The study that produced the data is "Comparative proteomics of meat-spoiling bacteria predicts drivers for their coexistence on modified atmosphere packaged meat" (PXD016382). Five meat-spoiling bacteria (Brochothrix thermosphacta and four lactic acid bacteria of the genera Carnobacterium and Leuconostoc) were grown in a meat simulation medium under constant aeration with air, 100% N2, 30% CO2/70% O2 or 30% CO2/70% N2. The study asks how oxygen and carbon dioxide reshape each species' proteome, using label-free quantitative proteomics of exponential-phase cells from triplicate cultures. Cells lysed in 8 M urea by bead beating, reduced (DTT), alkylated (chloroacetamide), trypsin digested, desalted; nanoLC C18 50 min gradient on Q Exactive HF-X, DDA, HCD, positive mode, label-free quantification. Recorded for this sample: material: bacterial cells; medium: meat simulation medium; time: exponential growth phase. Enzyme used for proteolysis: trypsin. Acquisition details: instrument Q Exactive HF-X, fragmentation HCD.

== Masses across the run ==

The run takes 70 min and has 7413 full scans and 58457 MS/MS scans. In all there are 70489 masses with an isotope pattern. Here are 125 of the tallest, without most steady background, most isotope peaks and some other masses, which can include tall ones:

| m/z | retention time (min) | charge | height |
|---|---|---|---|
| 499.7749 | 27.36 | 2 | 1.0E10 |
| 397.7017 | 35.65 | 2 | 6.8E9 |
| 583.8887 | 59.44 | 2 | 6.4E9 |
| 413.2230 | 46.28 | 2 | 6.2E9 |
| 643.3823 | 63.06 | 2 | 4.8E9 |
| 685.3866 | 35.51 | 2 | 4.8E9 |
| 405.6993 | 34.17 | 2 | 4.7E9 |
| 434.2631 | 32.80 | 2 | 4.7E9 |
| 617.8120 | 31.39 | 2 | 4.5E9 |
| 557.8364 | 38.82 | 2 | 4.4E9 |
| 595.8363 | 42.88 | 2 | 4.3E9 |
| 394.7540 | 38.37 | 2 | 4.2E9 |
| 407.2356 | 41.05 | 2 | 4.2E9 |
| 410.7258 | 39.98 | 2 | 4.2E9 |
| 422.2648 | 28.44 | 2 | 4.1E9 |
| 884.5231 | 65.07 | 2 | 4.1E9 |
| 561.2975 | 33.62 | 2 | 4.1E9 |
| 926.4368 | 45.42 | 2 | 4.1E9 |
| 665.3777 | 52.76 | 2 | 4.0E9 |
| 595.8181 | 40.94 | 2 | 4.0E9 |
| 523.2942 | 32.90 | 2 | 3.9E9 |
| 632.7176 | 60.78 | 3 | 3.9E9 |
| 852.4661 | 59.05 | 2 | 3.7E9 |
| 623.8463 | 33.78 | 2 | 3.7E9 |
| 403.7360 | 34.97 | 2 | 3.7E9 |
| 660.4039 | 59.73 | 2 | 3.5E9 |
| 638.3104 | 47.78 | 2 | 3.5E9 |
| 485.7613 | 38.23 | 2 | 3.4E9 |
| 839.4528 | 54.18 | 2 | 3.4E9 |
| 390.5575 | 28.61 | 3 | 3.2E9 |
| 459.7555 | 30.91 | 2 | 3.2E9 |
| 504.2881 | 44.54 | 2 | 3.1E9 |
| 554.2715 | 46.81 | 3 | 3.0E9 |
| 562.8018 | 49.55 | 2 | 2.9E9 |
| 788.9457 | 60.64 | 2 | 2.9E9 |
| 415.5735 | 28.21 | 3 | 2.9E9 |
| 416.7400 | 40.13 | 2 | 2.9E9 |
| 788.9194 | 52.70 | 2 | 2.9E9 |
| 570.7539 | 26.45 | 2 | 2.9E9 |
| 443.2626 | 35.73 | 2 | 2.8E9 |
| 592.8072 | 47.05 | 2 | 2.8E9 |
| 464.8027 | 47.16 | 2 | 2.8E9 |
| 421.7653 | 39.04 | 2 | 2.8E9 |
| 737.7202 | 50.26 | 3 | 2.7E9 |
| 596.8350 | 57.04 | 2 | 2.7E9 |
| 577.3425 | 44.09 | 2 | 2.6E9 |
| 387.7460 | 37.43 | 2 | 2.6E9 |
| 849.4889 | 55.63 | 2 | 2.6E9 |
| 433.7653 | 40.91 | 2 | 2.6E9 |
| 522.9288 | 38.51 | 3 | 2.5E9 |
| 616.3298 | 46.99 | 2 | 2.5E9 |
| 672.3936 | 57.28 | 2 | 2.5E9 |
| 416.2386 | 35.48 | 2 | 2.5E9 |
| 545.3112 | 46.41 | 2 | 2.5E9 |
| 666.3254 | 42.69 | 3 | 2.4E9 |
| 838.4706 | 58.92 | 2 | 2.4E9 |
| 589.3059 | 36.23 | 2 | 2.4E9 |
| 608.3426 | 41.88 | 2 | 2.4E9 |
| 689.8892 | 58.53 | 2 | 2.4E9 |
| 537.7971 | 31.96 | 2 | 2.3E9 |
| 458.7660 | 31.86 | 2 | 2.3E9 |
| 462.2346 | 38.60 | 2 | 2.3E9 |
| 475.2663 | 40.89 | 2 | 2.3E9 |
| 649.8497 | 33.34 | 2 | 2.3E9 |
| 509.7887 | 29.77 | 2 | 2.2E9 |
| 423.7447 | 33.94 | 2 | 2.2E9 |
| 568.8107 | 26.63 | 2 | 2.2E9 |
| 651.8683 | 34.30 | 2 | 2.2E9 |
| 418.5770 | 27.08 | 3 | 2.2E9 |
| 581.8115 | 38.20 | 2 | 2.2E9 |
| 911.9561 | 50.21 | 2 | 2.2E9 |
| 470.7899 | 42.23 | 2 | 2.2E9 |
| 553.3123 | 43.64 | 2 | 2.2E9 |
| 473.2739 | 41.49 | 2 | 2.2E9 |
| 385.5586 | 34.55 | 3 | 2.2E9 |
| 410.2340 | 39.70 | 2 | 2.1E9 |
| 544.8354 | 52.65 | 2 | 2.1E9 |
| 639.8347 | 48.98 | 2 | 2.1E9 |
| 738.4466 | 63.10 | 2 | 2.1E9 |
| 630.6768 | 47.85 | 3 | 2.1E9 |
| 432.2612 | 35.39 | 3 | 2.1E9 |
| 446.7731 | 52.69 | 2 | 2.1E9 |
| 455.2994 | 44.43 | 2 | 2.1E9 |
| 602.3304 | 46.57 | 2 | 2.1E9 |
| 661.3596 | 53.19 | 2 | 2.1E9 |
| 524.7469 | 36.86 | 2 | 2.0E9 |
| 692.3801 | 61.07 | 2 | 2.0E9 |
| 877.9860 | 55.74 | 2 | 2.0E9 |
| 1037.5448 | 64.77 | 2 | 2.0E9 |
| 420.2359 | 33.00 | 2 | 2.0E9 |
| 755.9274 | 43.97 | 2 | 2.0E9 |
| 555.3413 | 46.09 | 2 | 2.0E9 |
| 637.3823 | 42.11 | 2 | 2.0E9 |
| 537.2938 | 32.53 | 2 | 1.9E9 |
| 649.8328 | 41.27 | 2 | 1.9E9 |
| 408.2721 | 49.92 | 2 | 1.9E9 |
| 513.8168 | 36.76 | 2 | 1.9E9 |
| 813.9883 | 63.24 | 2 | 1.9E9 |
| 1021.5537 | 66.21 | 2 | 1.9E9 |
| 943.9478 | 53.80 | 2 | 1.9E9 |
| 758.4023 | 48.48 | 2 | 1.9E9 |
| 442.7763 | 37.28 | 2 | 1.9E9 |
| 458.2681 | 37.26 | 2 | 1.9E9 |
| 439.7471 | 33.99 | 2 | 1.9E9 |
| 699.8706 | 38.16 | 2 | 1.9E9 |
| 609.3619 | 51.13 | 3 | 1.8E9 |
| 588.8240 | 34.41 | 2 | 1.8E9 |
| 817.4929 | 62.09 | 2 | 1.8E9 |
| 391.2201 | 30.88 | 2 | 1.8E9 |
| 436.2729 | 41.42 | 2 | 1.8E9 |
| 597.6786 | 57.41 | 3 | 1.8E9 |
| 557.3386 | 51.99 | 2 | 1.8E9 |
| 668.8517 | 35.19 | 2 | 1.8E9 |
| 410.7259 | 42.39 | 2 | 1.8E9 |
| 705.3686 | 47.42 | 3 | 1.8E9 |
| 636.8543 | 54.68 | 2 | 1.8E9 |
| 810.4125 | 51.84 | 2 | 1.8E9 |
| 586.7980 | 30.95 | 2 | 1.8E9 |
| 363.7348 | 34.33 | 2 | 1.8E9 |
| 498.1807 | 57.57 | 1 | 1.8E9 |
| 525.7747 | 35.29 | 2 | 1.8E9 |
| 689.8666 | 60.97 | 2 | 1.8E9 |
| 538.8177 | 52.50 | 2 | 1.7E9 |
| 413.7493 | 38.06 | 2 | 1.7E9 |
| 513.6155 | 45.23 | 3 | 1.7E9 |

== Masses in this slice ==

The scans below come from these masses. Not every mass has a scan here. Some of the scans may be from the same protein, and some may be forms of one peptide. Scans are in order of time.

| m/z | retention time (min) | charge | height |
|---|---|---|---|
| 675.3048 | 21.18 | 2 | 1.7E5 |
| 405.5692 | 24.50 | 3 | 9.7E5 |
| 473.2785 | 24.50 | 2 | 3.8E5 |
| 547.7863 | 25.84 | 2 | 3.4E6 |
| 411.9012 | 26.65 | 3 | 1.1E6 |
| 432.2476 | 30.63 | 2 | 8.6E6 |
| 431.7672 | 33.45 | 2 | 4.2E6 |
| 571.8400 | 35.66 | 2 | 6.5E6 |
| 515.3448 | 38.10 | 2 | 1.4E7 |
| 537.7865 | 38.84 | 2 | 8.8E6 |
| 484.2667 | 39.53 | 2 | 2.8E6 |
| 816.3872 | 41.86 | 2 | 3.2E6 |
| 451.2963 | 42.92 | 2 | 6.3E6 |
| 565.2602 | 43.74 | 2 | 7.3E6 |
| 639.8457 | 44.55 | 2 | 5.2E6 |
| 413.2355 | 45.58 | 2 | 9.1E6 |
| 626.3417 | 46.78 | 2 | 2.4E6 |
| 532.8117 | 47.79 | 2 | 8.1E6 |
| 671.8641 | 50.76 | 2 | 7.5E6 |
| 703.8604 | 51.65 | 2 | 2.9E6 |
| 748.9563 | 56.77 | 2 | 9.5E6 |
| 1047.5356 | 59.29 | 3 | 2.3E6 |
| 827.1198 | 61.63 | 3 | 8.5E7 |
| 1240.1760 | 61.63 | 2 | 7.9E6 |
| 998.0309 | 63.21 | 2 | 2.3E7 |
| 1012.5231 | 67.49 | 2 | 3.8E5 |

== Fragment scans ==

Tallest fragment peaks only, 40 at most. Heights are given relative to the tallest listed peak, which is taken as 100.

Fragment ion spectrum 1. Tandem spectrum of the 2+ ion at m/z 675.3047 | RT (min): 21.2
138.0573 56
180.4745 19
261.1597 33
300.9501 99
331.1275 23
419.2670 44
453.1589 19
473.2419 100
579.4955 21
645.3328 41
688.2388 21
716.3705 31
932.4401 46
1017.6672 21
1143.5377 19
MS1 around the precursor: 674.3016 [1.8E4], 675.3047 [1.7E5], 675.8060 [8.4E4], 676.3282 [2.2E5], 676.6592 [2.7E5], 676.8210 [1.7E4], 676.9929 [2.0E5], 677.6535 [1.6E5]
Interpreted peaks:
* 261.1597 = y_3
* 473.2419 = y_5
* 645.3328 = y_7
* 716.3705 = y_8
* 932.4401 = y_10
* 688.2388 = b_7-NH3
* 331.1275 = internal DSQ
Ranking:
#1 SDSQDTATAPN(deam)GGK (prob. 90%)
Source protein: peptidylprolyl isomerase (BTBSAS_90081, A0A1D2KYS8)

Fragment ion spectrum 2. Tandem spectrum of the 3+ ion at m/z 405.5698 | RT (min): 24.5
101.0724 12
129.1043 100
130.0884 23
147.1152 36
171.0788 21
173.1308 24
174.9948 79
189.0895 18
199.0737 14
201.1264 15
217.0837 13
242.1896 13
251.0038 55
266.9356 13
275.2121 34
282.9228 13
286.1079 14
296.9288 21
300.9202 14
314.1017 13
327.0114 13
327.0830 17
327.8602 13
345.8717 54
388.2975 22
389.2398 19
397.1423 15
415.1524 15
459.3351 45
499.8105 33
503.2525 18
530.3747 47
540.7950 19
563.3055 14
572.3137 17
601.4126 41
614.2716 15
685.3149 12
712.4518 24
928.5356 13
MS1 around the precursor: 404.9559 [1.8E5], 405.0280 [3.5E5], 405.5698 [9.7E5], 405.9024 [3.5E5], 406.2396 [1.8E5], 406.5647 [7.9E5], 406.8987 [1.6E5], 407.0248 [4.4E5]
Interpreted peaks:
* 147.1152 = y_1
* 275.2121 = y_2
* 388.2975 = y_3
* 459.3351 = y_4
* 530.3747 = y_5
* 601.4126 = y_6
* 201.1264 = b_2
* 129.1043 = y_1-H2O
* 130.0884 = y_1-NH3
* 712.4518 = y_7-NH3
* 173.1308 = a_2
* 286.1079 = internal TSD(-h2o)
* 101.0724 = Imm-Q
Ranking:
#1 VTSD(-h2o)TQAAALKK (prob. 35%)
#2 VTSDT(-h2o)QAAALKK (prob. 30%)
#3 VTS(-h2o)DTQAAALKK (prob. 25%)
Source protein: peptidylprolyl isomerase (BTBSAS_90081, A0A1D2KYS8)

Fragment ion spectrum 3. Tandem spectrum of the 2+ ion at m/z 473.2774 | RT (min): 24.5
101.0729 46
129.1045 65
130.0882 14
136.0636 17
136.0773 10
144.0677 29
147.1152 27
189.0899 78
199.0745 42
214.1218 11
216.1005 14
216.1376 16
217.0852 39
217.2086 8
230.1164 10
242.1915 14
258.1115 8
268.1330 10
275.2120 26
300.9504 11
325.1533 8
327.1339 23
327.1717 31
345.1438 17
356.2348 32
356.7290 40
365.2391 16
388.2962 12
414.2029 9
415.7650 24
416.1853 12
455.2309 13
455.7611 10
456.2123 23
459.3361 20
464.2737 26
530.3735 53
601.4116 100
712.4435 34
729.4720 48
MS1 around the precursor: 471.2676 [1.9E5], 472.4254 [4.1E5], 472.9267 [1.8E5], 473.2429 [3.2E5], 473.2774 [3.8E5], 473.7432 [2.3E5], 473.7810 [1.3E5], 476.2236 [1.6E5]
Interpreted peaks:
* 147.1152 = y_1
* 275.2120 = y_2
* 388.2962 = y_3
* 459.3361 = y_4
* 530.3735 = y_5
* 601.4116 = y_6
* 729.4720 = y_7
* 365.2391 = y_7(2+)
* 415.7650 = y_8(2+)
* 217.0852 = b_2
* 345.1438 = b_3
* 416.1853 = b_4
* 129.1045 = y_1-H2O
* 130.0882 = y_1-NH3
* 712.4435 = y_7-NH3
* 356.7290 = y_7-NH3(2+)
* 199.0745 = b_2-H2O
* 327.1339 = b_3-H2O
* 189.0899 = a_2
* 464.2737 = precursor-H2O(2+)
* 214.1218 = internal AAA
* 230.1164 = internal TQ
* 242.1915 = internal LK
* 101.0729 = Imm-Q
Ranking:
#1 DTQAAALKK (prob. 99%)
Source protein: peptidylprolyl isomerase (BTBSAS_90081, A0A1D2KYS8)

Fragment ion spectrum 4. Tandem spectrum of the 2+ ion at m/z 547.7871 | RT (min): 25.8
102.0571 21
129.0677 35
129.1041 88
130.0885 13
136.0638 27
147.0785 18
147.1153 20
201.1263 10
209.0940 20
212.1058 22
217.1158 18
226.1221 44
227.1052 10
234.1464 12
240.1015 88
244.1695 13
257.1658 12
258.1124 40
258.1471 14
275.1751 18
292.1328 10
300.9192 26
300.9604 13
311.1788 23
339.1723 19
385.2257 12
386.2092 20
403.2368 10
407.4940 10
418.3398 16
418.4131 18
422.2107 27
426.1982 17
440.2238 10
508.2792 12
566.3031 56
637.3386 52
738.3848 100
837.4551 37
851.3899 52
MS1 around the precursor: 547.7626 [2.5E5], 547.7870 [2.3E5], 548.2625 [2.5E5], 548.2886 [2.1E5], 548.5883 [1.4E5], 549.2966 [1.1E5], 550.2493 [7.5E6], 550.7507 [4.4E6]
Interpreted peaks:
* 147.1153 = y_1
* 275.1751 = y_2
* 403.2368 = y_3
* 566.3031 = y_4
* 637.3386 = y_5
* 738.3848 = y_6
* 837.4551 = y_7
* 258.1124 = b_2
* 129.1041 = y_1-H2O
* 130.0885 = y_1-NH3
* 257.1658 = y_2-H2O
* 258.1471 = y_2-NH3
* 385.2257 = y_3-H2O
* 386.2092 = y_3-NH3
* 240.1015 = b_2-H2O
* 339.1723 = b_3-H2O
* 440.2238 = b_4-H2O
* 102.0571 = a_1
* 201.1263 = internal VT
* 292.1328 = internal YQ
Ranking:
#1 EQVTAYQQK (prob. 99%)
Source protein: Nuclease SbcCD subunit C (BTBSAS_190030, A0A2X0S0K7)

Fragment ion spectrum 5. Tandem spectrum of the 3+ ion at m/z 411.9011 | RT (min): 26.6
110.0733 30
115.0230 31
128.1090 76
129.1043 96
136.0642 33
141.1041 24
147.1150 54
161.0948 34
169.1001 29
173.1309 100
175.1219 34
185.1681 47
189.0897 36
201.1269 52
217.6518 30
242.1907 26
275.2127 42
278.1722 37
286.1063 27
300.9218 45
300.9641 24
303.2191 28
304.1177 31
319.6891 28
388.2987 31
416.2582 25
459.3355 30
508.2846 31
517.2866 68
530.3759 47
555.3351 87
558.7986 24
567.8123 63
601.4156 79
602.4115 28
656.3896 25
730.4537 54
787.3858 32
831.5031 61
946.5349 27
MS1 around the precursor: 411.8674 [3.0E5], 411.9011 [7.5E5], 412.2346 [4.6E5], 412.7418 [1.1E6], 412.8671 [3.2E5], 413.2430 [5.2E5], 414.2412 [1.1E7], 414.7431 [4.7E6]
Relative to scan 3, this peptide measures about 288.14 Da heavier. Recurring here: scan 3's y_1, y_2, y_3, y_4, y_5 and y_6.
Interpreted peaks:
* 147.1150 = y_1
* 275.2127 = y_2
* 388.2987 = y_3
* 459.3355 = y_4
* 530.3759 = y_5
* 601.4156 = y_6
* 730.4537 = y_7
* 831.5031 = y_8
* 416.2582 = y_8(2+)
* 946.5349 = y_9
* 517.2866 = y_10(2+)
* 567.8123 = y_11(2+)
* 201.1269 = b_2
* 129.1043 = y_1-H2O
* 508.2846 = y_10-H2O(2+)
* 558.7986 = y_11-H2O(2+)
* 173.1309 = a_2
* 161.0948 = internal TS-CO
* 189.0897 = internal TS
* 242.1907 = internal LK
* 286.1063 = internal TSD-H2O
* 304.1177 = internal TSD
Ranking:
#1 VTSDTQ(deam)AAALKK (prob. 99%)
Source protein: peptidylprolyl isomerase (BTBSAS_90081, A0A1D2KYS8)

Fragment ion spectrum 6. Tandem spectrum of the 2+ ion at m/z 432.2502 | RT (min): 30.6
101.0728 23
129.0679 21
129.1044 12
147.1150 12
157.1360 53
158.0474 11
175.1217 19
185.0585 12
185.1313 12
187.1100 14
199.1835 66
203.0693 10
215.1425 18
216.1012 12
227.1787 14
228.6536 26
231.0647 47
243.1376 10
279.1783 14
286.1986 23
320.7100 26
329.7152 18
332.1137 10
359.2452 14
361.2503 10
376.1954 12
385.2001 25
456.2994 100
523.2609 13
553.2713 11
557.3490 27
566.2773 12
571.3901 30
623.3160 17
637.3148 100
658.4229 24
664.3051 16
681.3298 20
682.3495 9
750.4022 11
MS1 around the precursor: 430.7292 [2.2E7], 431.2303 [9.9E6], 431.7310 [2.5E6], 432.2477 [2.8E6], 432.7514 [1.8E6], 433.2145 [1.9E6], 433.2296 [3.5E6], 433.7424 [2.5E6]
Interpreted peaks:
* 175.1217 = y_1
* 566.2773 = y_4
* 637.3148 = y_5
* 750.4022 = y_6
* 227.1787 = b_2
* 199.1835 = a_2
Ranking:
#1 LIANYNR (prob. 90%)
Source protein: Nuclease SbcCD subunit C (BTBSAS_190030, A0A2X0S0K7)

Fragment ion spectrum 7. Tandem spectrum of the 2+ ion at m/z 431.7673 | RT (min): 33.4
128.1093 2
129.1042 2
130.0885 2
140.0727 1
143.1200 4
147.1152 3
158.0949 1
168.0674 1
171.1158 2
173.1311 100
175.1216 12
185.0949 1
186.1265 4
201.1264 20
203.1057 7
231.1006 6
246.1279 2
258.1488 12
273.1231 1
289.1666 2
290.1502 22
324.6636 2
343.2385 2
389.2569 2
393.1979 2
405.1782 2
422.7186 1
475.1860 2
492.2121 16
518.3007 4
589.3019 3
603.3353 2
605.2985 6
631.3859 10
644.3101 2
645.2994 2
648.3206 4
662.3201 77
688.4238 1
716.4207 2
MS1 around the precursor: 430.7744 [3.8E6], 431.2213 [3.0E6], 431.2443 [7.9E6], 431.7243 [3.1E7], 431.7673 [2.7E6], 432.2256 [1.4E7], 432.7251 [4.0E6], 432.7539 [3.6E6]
Interpreted peaks:
* 175.1216 = y_1
* 258.1488 = b_2
* 518.3007 = b_4
* 631.3859 = b_5
* 158.0949 = y_1-NH3
* 716.4207 = y_6-H2O
* 343.2385 = a_3
Ranking:
#1 KEIFLGR (prob. 90%)
Source protein: HTH merR-type domain-containing protein (CNY62_12250, A0A1D2LW98)

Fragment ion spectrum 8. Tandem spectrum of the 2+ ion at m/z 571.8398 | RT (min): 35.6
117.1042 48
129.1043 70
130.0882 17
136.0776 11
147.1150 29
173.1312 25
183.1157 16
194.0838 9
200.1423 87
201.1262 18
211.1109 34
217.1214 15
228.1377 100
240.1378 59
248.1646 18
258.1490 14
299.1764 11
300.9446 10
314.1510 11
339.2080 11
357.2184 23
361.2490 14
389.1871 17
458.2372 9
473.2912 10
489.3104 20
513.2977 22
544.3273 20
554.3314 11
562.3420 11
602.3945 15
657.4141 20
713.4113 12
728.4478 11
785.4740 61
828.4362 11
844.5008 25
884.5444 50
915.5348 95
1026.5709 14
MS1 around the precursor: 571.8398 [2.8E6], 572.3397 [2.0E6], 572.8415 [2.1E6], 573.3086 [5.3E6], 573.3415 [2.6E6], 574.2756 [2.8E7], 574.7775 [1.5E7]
Interpreted peaks:
* 147.1150 = y_1
* 248.1646 = y_2
* 361.2490 = y_3
* 489.3104 = y_4
* 602.3945 = y_5
* 844.5008 = y_7
* 915.5348 = y_8
* 228.1377 = b_2
* 299.1764 = b_3
* 129.1043 = y_1-H2O
* 130.0882 = y_1-NH3
* 357.2184 = y_6-NH3(2+)
* 1026.5709 = y_9-NH3
* 513.2977 = y_9-H2O(2+)
* 211.1109 = b_2-NH3
* 200.1423 = a_2
* 314.1510 = internal QAN
Ranking:
#1 VQANQIQLTK (prob. 99%)
Source protein: Nuclease SbcCD subunit C (BTBSAS_190030, A0A2X0S0K7)
Another precursor seems to contribute: EKVGALAANIR [z=2] - b_2 258.1490, y_4 473.2912, y_5 544.3273, y_6 657.4141, y_7 728.4478, y_8 785.4740, y_9 884.5444

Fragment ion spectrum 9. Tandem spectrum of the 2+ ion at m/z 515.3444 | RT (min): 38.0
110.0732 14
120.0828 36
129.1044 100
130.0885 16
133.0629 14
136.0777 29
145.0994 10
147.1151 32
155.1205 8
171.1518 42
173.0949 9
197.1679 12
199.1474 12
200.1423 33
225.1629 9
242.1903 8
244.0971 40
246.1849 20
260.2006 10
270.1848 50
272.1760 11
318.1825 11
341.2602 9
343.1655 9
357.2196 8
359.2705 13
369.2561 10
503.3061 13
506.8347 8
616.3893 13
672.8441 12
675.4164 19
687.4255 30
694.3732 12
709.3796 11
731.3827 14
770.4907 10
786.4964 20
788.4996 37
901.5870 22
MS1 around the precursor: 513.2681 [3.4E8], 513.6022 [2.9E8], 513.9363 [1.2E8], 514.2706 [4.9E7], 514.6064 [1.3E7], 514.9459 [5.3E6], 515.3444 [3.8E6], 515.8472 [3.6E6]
Interpreted peaks:
* 147.1151 = y_1
* 260.2006 = y_2
* 359.2705 = y_3
* 675.4164 = y_6
* 788.4996 = y_7
* 901.5870 = y_8
* 242.1903 = b_2
* 770.4907 = b_7
* 129.1044 = y_1-H2O
* 130.0885 = y_1-NH3
* 341.2602 = y_3-H2O
* 225.1629 = b_2-NH3
* 270.1848 = b_5-H2O(2+)
* 506.8347 = precursor-NH3(2+)
Ranking:
#1 KLITTNVLK (prob. 99%)
Source protein: Histidine phosphatase family protein (CNY62_11350, A0A1D2LHN6)
Another precursor seems to contribute: DQVAITAGVR [z=2] - b_2 244.0971, b_3 343.1655, y_6 616.3893, y_7 687.4255, y_8 786.4964

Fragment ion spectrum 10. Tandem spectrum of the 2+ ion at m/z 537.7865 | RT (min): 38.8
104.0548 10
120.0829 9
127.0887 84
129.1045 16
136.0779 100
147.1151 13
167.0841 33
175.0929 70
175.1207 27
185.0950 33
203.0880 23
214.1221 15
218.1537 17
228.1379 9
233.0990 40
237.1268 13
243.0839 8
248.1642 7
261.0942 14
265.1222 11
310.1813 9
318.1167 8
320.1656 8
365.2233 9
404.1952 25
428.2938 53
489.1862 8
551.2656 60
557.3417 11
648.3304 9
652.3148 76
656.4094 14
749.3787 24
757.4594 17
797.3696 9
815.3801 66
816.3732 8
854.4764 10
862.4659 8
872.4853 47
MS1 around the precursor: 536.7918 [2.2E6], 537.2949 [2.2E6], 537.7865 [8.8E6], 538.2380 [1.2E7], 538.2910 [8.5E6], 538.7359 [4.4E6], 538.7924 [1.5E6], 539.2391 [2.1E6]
Interpreted peaks:
* 147.1151 = y_1
* 218.1537 = y_2
* 428.2938 = y_4
* 557.3417 = y_5
* 656.4094 = y_6
* 757.4594 = y_7
* 872.4853 = y_8
* 203.0880 = b_2
* 318.1167 = b_3
* 129.1045 = y_1-H2O
* 854.4764 = y_8-H2O
* 175.0929 = a_2
* 104.0548 = Imm-M
Ranking:
#1 AMDTVEPLAK (prob. 99%)
Source protein: Histidine phosphatase family protein (CNY62_11350, A0A1D2LHN6)
Another precursor seems to contribute: GGVITIDGDTK [z=2] - b_3 214.1221, y_2 248.1642, y_6 648.3304, y_7 749.3787, y_8 862.4659

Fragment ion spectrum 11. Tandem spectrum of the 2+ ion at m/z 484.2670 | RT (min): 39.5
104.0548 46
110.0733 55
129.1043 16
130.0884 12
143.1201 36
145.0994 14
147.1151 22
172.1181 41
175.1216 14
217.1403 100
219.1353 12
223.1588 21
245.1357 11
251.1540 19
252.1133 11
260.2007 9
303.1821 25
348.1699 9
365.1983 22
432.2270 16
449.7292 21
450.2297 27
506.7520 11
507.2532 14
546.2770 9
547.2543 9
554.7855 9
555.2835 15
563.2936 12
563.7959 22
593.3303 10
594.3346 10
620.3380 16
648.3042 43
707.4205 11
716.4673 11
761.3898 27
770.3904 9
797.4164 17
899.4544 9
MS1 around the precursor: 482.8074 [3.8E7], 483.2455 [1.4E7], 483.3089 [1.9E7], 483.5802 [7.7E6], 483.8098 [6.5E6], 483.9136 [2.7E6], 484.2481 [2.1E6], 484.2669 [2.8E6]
Interpreted peaks:
* 147.1151 = y_1
* 797.4164 = y_7
* 130.0884 = y_1-NH3
* 143.1201 = a_2
Ranking:
#1 GITSIDAYK (prob. 40%)
Source protein: peptidylprolyl isomerase (BTBSAS_90081, A0A1D2KYS8), if the peptide is right

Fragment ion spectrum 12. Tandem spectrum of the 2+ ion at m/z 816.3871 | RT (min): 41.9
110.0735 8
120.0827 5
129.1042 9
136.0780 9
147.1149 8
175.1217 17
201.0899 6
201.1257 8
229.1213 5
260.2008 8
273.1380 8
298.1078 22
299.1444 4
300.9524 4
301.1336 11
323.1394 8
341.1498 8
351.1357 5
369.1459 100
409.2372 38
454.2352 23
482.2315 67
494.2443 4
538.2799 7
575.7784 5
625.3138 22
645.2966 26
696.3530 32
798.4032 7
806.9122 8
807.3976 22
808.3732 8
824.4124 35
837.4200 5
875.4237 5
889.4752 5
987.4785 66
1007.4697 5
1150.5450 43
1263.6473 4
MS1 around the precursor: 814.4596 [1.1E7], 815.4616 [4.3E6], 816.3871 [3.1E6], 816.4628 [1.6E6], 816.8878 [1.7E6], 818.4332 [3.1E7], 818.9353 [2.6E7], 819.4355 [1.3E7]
Interpreted peaks:
* 175.1217 = y_1
* 409.2372 = y_3
* 538.2799 = y_4
* 625.3138 = y_5
* 696.3530 = y_6
* 824.4124 = y_7
* 987.4785 = y_8
* 494.2443 = y_8(2+)
* 1150.5450 = y_9
* 575.7784 = y_9(2+)
* 298.1078 = b_3
* 369.1459 = b_4
* 482.2315 = b_5
* 645.2966 = b_6
* 1007.4697 = b_9
* 351.1357 = b_4-H2O
* 341.1498 = a_4
* 454.2352 = a_5
* 201.0899 = internal EA
* 110.0735 = Imm-H
* 136.0780 = Imm-Y
Ranking:
#1 (pyro)-QGEALYYQASEPHR (prob. 99%)
Source protein: Putative transcriptional regulatorCro/CI family (BTBSAS_10139, A0A1D2LEF7)

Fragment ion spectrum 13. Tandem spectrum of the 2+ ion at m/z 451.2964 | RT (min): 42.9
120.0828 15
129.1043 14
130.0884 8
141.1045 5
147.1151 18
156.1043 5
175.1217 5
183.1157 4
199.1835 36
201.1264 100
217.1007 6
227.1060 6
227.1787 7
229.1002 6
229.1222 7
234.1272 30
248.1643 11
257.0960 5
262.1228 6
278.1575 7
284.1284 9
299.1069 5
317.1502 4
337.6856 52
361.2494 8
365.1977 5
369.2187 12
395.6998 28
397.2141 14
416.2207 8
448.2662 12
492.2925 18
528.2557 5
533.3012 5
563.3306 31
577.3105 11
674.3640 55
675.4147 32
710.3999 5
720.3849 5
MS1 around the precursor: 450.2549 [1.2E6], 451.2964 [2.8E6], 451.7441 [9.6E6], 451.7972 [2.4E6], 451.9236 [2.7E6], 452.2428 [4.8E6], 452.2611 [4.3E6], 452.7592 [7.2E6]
Interpreted peaks:
* 147.1151 = y_1
* 675.4147 = y_6
* 227.1787 = b_2
* 130.0884 = y_1-NH3
* 199.1835 = a_2
Ranking:
#1 LITTNVLK (prob. 80%)
Source protein: Histidine phosphatase family protein (CNY62_11350, A0A1D2LHN6), if the peptide is right

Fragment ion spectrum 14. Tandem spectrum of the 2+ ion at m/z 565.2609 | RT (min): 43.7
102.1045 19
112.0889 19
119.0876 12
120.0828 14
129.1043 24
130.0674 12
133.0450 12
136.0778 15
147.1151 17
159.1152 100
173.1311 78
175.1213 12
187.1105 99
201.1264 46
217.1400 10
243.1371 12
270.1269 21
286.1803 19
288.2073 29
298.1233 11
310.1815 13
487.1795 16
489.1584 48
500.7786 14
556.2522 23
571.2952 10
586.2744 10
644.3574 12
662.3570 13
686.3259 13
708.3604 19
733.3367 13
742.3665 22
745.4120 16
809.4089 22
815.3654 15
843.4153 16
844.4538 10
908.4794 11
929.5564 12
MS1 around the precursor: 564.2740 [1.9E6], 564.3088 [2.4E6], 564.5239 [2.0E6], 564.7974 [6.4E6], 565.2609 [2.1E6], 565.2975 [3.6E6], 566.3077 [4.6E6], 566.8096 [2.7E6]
Interpreted peaks:
* 147.1151 = y_1
* 310.1815 = y_2
* 571.2952 = y_4
* 686.3259 = y_5
* 815.3654 = y_6
* 129.1043 = y_1-H2O
* 298.1233 = b_2-NH3
* 556.2522 = precursor-H2O(2+)
* 120.0828 = Imm-F
* 136.0778 = Imm-Y
Ranking:
#1 QWEDFNYK (prob. 90%)
Source protein: Histidine phosphatase family protein (CNY62_11350, A0A1D2LHN6)

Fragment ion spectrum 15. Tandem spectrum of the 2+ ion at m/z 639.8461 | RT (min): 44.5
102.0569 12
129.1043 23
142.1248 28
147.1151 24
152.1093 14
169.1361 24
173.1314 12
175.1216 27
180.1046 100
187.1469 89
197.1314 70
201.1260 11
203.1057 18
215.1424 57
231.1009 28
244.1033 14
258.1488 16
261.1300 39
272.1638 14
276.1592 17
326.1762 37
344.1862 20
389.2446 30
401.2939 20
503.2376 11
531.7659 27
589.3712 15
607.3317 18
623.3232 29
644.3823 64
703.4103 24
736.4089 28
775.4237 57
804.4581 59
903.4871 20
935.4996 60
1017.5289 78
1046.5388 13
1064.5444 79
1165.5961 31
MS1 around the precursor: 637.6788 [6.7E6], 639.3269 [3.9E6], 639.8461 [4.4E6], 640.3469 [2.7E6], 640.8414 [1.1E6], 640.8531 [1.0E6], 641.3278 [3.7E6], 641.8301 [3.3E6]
Interpreted peaks:
* 147.1151 = y_1
* 276.1592 = y_2
* 389.2446 = y_3
* 703.4103 = y_6
* 804.4581 = y_7
* 935.4996 = y_8
* 1064.5444 = y_9
* 1165.5961 = y_10
* 215.1424 = b_2
* 344.1862 = b_3
* 129.1043 = y_1-H2O
* 258.1488 = y_2-H2O
* 1046.5388 = y_9-H2O
* 197.1314 = b_2-H2O
* 326.1762 = b_3-H2O
* 187.1469 = a_2
* 173.1314 = internal SI-CO
* 201.1260 = internal SI
* 203.1057 = internal TE-CO
* 231.1009 = internal TE
* 102.0569 = Imm-E
Ranking:
#1 LTEMTNSILEK (prob. 99%)
Source protein: Nuclease SbcCD subunit C (BTBSAS_190030, A0A2X0S0K7)
Another precursor seems to contribute: IM(ox)NQMGADILR [z=2] - y_1 175.1216, b_2 261.1300, y_3 401.2939, b_4 503.2376, y_6 644.3823, y_7 775.4237, y_8 903.4871, y_9 1017.5289

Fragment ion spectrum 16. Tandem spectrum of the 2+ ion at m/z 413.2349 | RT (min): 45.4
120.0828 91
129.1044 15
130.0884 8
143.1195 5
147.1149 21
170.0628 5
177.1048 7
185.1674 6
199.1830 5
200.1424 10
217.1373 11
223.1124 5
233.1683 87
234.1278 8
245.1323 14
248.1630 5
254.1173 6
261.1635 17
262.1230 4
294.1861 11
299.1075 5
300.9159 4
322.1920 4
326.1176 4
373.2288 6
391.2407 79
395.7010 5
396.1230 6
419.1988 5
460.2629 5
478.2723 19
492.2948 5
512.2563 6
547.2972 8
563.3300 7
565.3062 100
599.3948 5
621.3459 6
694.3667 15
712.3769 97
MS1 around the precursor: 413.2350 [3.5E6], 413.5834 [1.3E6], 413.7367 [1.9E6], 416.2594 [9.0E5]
Interpreted peaks:
* 147.1149 = y_1
* 294.1861 = y_2
* 391.2407 = y_3
* 478.2723 = y_4
* 565.3062 = y_5
* 712.3769 = y_6
* 261.1635 = b_2
* 129.1044 = y_1-H2O
* 130.0884 = y_1-NH3
* 373.2288 = y_3-H2O
* 460.2629 = y_4-H2O
* 547.2972 = y_5-H2O
* 694.3667 = y_6-H2O
* 233.1683 = a_2
* 217.1373 = internal PF-CO
* 245.1323 = internal PF
* 419.1988 = internal FSSP
* 120.0828 = Imm-F
Ranking:
#1 IFSSPFK (prob. 99%)
Source protein: Histidine phosphatase family protein (CNY62_11350, A0A1D2LHN6)

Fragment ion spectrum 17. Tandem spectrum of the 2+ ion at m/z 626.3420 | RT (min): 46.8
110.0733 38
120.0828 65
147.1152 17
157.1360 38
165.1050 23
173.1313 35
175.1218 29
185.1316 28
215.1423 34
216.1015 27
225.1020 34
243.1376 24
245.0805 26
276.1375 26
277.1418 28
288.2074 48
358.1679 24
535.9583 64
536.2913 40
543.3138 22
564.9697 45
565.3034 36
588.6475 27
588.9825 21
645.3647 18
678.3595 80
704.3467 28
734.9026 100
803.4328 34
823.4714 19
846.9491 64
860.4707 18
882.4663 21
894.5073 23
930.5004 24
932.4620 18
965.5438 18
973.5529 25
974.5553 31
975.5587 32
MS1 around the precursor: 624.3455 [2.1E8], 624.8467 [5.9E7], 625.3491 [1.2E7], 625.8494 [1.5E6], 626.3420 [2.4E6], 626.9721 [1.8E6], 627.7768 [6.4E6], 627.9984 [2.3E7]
Interpreted peaks:
* 147.1152 = y_1
* 823.4714 = y_7
* 894.5073 = y_8
* 965.5438 = y_9
* 216.1015 = b_3
* 120.0828 = Imm-F
Ranking:
#1 TGGAAAVESLTFK (prob. 80%)
Source protein: peptidylprolyl isomerase (BTBSAS_90081, A0A1D2KYS8), if the peptide is right

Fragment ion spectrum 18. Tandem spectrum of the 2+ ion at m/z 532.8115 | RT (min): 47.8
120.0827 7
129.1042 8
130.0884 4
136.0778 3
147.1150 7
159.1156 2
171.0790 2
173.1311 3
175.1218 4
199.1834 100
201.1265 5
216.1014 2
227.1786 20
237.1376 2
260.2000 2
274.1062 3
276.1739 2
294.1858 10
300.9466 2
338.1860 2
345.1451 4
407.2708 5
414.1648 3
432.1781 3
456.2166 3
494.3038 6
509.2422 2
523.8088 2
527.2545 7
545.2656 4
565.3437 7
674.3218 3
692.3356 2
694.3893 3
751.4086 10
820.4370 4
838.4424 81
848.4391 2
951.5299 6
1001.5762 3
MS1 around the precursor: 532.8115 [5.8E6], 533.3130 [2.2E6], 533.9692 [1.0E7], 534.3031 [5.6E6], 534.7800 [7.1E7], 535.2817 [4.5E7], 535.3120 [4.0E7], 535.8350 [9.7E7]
Interpreted peaks:
* 147.1150 = y_1
* 294.1858 = y_2
* 407.2708 = y_3
* 494.3038 = y_4
* 565.3437 = y_5
* 694.3893 = y_6
* 751.4086 = y_7
* 838.4424 = y_8
* 951.5299 = y_9
* 227.1786 = b_2
* 129.1042 = y_1-H2O
* 130.0884 = y_1-NH3
* 276.1739 = y_2-H2O
* 820.4370 = y_8-H2O
* 199.1834 = a_2
* 523.8088 = precursor-H2O(2+)
* 173.1311 = internal IS-CO
* 201.1265 = internal IS
* 274.1062 = internal SGE
* 345.1451 = internal SGEA
* 120.0827 = Imm-F
Ranking:
#1 LISGEASLFK (prob. 99%)
Source protein: Nuclease SbcCD subunit C (BTBSAS_190030, A0A2X0S0K7)

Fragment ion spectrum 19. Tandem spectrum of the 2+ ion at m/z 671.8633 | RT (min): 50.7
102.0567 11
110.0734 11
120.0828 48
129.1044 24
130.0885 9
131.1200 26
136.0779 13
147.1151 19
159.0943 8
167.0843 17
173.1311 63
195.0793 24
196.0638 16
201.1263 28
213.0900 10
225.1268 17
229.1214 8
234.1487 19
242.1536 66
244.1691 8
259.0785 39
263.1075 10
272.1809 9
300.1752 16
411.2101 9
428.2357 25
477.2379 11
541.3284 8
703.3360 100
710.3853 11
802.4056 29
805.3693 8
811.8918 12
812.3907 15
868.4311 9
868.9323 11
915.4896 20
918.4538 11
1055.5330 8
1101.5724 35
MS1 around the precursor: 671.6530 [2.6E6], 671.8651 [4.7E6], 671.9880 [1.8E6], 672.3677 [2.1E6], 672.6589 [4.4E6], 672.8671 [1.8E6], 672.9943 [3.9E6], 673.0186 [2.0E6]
Interpreted peaks:
* 147.1151 = y_1
* 477.2379 = y_4
* 703.3360 = y_6
* 802.4056 = y_7
* 915.4896 = y_8
* 1101.5724 = y_9
* 242.1536 = b_2
* 428.2357 = b_3
* 129.1044 = y_1-H2O
* 130.0885 = y_1-NH3
* 225.1268 = b_2-NH3
* 411.2101 = b_3-NH3
* 272.1809 = internal WL-CO
* 300.1752 = internal WL
* 102.0567 = Imm-E
* 159.0943 = Imm-W
Ranking:
#1 LQWLVPESNEK (prob. 99%)
Source protein: Putative transcriptional regulatorCro/CI family (BTBSAS_10139, A0A1D2LEF7)

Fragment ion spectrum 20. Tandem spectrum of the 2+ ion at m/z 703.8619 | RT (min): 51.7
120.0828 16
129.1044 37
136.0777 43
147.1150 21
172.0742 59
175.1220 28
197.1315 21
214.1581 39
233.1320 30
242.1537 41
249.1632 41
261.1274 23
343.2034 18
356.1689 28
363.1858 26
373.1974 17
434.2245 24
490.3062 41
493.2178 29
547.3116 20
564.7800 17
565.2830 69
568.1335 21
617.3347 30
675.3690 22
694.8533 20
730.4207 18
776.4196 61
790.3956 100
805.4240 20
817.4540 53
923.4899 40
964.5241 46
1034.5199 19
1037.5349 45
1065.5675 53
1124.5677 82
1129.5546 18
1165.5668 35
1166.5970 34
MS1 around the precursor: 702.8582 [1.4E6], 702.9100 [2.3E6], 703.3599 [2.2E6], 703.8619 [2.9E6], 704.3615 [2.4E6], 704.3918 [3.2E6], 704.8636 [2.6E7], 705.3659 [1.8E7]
Interpreted peaks:
* 175.1220 = y_1
* 565.2830 = y_4
* 790.3956 = y_6
* 1034.5199 = y_8
* 1165.5668 = y_9
* 242.1537 = b_2
* 373.1974 = b_3
* 356.1689 = b_3-NH3
* 214.1581 = a_2
* 694.8533 = precursor-H2O(2+)
* 120.0828 = Imm-F
Ranking:
#1 QIMMIPQNEFR (prob. 99%)
Source protein: Nuclease SbcCD subunit C (BTBSAS_190030, A0A2X0S0K7)

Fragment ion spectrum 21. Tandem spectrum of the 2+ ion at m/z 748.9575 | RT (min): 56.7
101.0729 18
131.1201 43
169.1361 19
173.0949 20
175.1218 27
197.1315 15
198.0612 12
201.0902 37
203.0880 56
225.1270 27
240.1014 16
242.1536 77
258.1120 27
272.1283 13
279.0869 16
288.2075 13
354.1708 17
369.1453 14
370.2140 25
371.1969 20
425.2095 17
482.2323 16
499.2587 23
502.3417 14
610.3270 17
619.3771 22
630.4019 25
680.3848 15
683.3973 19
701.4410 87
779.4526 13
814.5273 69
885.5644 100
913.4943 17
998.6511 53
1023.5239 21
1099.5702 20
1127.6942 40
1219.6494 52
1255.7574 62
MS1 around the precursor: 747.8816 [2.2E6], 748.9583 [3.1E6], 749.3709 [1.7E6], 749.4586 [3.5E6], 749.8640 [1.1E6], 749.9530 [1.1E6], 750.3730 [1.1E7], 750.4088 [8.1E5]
Interpreted peaks:
* 175.1218 = y_1
* 288.2075 = y_2
* 502.3417 = y_4
* 630.4019 = y_5
* 701.4410 = y_6
* 814.5273 = y_7
* 885.5644 = y_8
* 998.6511 = y_9
* 1127.6942 = y_10
* 1255.7574 = y_11
* 242.1536 = b_2
* 370.2140 = b_3
* 499.2587 = b_4
* 619.3771 = y_11-H2O(2+)
* 225.1270 = b_2-NH3
* 482.2323 = b_4-NH3
* 240.1014 = internal QE-H2O
* 258.1120 = internal QE
* 371.1969 = internal QEL
* 101.0729 = Imm-Q
Ranking:
#1 LQQELAIAQTLIR (prob. 99%)
Source protein: Nuclease SbcCD subunit C (BTBSAS_190030, A0A2X0S0K7)

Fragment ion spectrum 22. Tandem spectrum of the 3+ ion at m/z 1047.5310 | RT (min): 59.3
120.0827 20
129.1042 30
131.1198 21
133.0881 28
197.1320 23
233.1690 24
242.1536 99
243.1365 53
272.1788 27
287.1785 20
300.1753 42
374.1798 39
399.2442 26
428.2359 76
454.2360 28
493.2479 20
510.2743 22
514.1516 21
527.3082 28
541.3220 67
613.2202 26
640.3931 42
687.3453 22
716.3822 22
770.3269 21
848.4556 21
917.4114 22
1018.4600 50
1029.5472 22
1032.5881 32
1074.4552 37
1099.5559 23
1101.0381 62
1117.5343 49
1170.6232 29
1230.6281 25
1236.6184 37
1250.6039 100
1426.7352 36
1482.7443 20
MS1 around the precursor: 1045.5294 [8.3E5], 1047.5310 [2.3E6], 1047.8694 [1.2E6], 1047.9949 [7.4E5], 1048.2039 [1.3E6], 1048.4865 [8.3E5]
Interpreted peaks:
* 454.2360 = y_4
* 917.4114 = y_8
* 1018.4600 = y_9
* 1117.5343 = y_10
* 1230.6281 = y_11
* 1426.7352 = y_13
* 1250.6039 = y_22(2+)
* 242.1536 = b_2
* 428.2359 = b_3
* 541.3220 = b_4
* 640.3931 = b_5
* 129.1042 = y_1-H2O
* 197.1320 = internal VP
* 272.1788 = internal WL-CO
* 300.1753 = internal WL
* 399.2442 = internal WLV
* 527.3082 = internal QWLV
* 120.0827 = Imm-F
Ranking:
#1 LQWLVPESNEKEMEPVIVTFSNDGSYK at M+1 (prob. 90%)
Source protein: Putative transcriptional regulatorCro/CI family (BTBSAS_10139, A0A1D2LEF7)

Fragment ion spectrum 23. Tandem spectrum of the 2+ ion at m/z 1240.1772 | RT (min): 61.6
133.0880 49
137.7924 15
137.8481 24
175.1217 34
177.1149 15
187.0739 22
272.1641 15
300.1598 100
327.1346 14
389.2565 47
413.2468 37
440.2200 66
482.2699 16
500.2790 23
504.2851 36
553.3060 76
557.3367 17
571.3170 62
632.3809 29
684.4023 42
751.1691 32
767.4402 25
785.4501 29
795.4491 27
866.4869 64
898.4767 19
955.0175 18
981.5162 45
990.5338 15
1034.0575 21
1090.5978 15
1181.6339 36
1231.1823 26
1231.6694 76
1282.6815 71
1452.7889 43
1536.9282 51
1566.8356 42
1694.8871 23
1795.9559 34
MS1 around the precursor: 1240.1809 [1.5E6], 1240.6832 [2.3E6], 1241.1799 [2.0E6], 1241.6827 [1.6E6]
Interpreted peaks:
* 175.1217 = y_1
* 389.2565 = y_3
* 504.2851 = y_4
* 632.3809 = y_5
* 795.4491 = y_6
* 866.4869 = y_7
* 981.5162 = y_8
* 1181.6339 = y_10
* 1282.6815 = y_11
* 1452.7889 = y_13
* 1566.8356 = y_14
* 1694.8871 = y_15
* 1795.9559 = y_16
* 898.4767 = y_16(2+)
* 955.0175 = y_17(2+)
* 990.5338 = y_18(2+)
* 1034.0575 = y_19(2+)
* 1090.5978 = y_20(2+)
* 187.0739 = b_2
* 300.1598 = b_3
* 413.2468 = b_4
* 500.2790 = b_5
* 571.3170 = b_6
* 684.4023 = b_7
* 785.4501 = b_8
* 482.2699 = b_5-H2O
* 553.3060 = b_6-H2O
* 767.4402 = b_8-H2O
* 272.1641 = a_3
* 1231.6694 = precursor-NH3(2+)
Ranking:
#1 DALLSALTQNGITSIDAYKDTLR (prob. 99%)
Source protein: peptidylprolyl isomerase (BTBSAS_90081, A0A1D2KYS8)

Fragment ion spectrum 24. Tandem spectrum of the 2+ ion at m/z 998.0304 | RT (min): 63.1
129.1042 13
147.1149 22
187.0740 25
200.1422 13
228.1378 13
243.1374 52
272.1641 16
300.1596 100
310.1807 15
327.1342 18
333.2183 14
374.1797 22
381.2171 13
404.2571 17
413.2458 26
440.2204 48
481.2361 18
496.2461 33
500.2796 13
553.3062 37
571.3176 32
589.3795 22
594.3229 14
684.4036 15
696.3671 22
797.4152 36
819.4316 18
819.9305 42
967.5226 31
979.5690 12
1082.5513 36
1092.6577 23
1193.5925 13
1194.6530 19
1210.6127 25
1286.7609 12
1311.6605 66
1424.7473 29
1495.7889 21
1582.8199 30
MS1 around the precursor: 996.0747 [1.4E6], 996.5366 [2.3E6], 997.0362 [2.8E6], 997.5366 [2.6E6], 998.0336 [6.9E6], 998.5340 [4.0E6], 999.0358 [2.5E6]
Relative to scan 23, this peptide measures about 484.29 Da lighter. Recurring here: that scan's b_2, b_3, b_4, b_5, b_6 and b_7. Shifted by that mass: that scan's y_14 to 1082.5513 (y_10 here), y_15 to 1210.6127 (y_11 here), y_16 to 1311.6605 (y_12 here).
Interpreted peaks:
* 147.1149 = y_1
* 310.1807 = y_2
* 381.2171 = y_3
* 496.2461 = y_4
* 696.3671 = y_6
* 797.4152 = y_7
* 967.5226 = y_9
* 1082.5513 = y_10
* 1210.6127 = y_11
* 1311.6605 = y_12
* 1424.7473 = y_13
* 1495.7889 = y_14
* 1582.8199 = y_15
* 187.0740 = b_2
* 300.1596 = b_3
* 413.2458 = b_4
* 500.2796 = b_5
* 571.3176 = b_6
* 684.4036 = b_7
* 129.1042 = y_1-H2O
* 1193.5925 = y_11-NH3
* 553.3062 = b_6-H2O
* 272.1641 = a_3
Ranking:
#1 DALLSALTQN(deam)GITSIDAYK (prob. 99%)
Source protein: peptidylprolyl isomerase (BTBSAS_90081, A0A1D2KYS8)

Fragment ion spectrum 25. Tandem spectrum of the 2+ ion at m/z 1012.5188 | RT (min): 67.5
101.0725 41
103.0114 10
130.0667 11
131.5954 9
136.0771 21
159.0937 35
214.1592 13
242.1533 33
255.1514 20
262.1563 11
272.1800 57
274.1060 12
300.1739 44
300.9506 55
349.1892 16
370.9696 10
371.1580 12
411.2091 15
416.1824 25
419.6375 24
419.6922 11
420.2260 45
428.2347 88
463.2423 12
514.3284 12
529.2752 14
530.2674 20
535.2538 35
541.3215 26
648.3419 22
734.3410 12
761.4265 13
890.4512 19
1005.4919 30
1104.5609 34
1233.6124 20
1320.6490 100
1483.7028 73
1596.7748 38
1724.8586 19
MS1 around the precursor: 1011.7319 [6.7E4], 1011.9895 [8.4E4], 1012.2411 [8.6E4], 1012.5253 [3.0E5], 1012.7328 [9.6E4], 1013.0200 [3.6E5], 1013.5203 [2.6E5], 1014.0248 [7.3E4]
Interpreted peaks:
* 262.1563 = y_2
* 349.1892 = y_3
* 420.2260 = y_4
* 535.2538 = y_5
* 648.3419 = y_6
* 761.4265 = y_7
* 1005.4919 = y_9
* 1104.5609 = y_10
* 1233.6124 = y_11
* 1320.6490 = y_12
* 1483.7028 = y_13
* 1596.7748 = y_14
* 1724.8586 = y_15
* 300.1739 = b_2
* 428.2347 = b_3
* 541.3215 = b_4
* 411.2091 = b_3-NH3
* 272.1800 = a_2
* 214.1592 = internal LQ-CO
* 242.1533 = internal LQ
* 274.1060 = internal DAS
* 101.0725 = Imm-Q
* 136.0771 = Imm-Y
* 159.0937 = Imm-W
Ranking:
#1 WLQLYSEVDELLDASSR (prob. 99%)
Source protein: Nuclease SbcCD subunit C (BTBSAS_190030, A0A2X0S0K7)

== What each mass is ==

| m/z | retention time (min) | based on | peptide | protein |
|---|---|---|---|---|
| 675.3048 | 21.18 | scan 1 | SDSQDTATAPN(deam)GGK | peptidylprolyl isomerase (A0A1D2KYS8) |
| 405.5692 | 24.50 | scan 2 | VTSD(-h2o)TQAAALKK (site uncertain) | peptidylprolyl isomerase (A0A1D2KYS8) |
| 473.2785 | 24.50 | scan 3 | DTQAAALKK | peptidylprolyl isomerase (A0A1D2KYS8) |
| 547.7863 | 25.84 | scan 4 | EQVTAYQQK | Nuclease SbcCD subunit C (A0A2X0S0K7) |
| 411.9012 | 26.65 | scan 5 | VTSDTQ(deam)AAALKK | peptidylprolyl isomerase (A0A1D2KYS8) |
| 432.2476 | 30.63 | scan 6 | LIANYNR | Nuclease SbcCD subunit C (A0A2X0S0K7) |
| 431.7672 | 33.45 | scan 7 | KEIFLGR | HTH merR-type domain-containing protein (A0A1D2LW98) |
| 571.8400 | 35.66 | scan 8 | VQANQIQLTK | Nuclease SbcCD subunit C (A0A2X0S0K7) |
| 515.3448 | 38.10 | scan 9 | KLITTNVLK | Histidine phosphatase family protein (A0A1D2LHN6) |
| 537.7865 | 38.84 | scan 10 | AMDTVEPLAK | Histidine phosphatase family protein (A0A1D2LHN6) |
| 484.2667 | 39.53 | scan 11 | GITSIDAYK (only a guess) | peptidylprolyl isomerase (A0A1D2KYS8), if the peptide is right |
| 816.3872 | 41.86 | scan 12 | (pyro)-QGEALYYQASEPHR | Putative transcriptional regulatorCro/CI family (A0A1D2LEF7) |
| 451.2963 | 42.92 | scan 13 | LITTNVLK (uncertain) | Histidine phosphatase family protein (A0A1D2LHN6), if the peptide is right |
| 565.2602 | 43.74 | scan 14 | QWEDFNYK | Histidine phosphatase family protein (A0A1D2LHN6) |
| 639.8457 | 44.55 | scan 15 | LTEMTNSILEK | Nuclease SbcCD subunit C (A0A2X0S0K7) |
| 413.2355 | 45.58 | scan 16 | IFSSPFK | Histidine phosphatase family protein (A0A1D2LHN6) |
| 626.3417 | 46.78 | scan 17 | TGGAAAVESLTFK (uncertain) | peptidylprolyl isomerase (A0A1D2KYS8), if the peptide is right |
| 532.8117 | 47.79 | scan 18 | LISGEASLFK | Nuclease SbcCD subunit C (A0A2X0S0K7) |
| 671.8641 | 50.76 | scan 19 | LQWLVPESNEK | Putative transcriptional regulatorCro/CI family (A0A1D2LEF7) |
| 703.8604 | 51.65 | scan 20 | QIMMIPQNEFR | Nuclease SbcCD subunit C (A0A2X0S0K7) |
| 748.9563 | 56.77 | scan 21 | LQQELAIAQTLIR | Nuclease SbcCD subunit C (A0A2X0S0K7) |
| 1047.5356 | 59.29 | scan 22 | LQWLVPESNEKEMEPVIVTFSNDGSYK at M+1 | Putative transcriptional regulatorCro/CI family (A0A1D2LEF7) |
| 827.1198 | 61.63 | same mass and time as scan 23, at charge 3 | DALLSALTQNGITSIDAYKDTLR | peptidylprolyl isomerase (A0A1D2KYS8) |
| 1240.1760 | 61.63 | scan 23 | DALLSALTQNGITSIDAYKDTLR | peptidylprolyl isomerase (A0A1D2KYS8) |
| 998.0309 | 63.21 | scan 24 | DALLSALTQN(deam)GITSIDAYK | peptidylprolyl isomerase (A0A1D2KYS8) |
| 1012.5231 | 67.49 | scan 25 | WLQLYSEVDELLDASSR | Nuclease SbcCD subunit C (A0A2X0S0K7) |

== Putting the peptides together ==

- Scans 1, 2, 3, 5, 23 and 24: 5 peptides of peptidylprolyl isomerase (BTBSAS_90081, A0A1D2KYS8). These scans cover residues 97-119, 183-196 and 265-276 of its 305 residues. Scans 11 and 17 may belong here too.
- Scans 4, 6, 8, 15, 18, 20, 21 and 25: 8 peptides of Nuclease SbcCD subunit C (BTBSAS_190030, A0A2X0S0K7). These scans cover residues 110-119, 152-162, 265-277, 452-468, 629-635, 703-712, 731-741 and 768-776 of its 1030 residues.
- Scans 9, 10, 14 and 16: 4 peptides of Histidine phosphatase family protein (CNY62_11350, A0A1D2LHN6). These scans cover residues 48-54, 56-65, 97-104 and 178-186 of its 188 residues. Scan 13 may belong here too.
- Scans 12, 19 and 22: 3 peptides of Putative transcriptional regulatorCro/CI family (BTBSAS_10139, A0A1D2LEF7). These scans cover residues 90-116 and 147-160 of its 180 residues.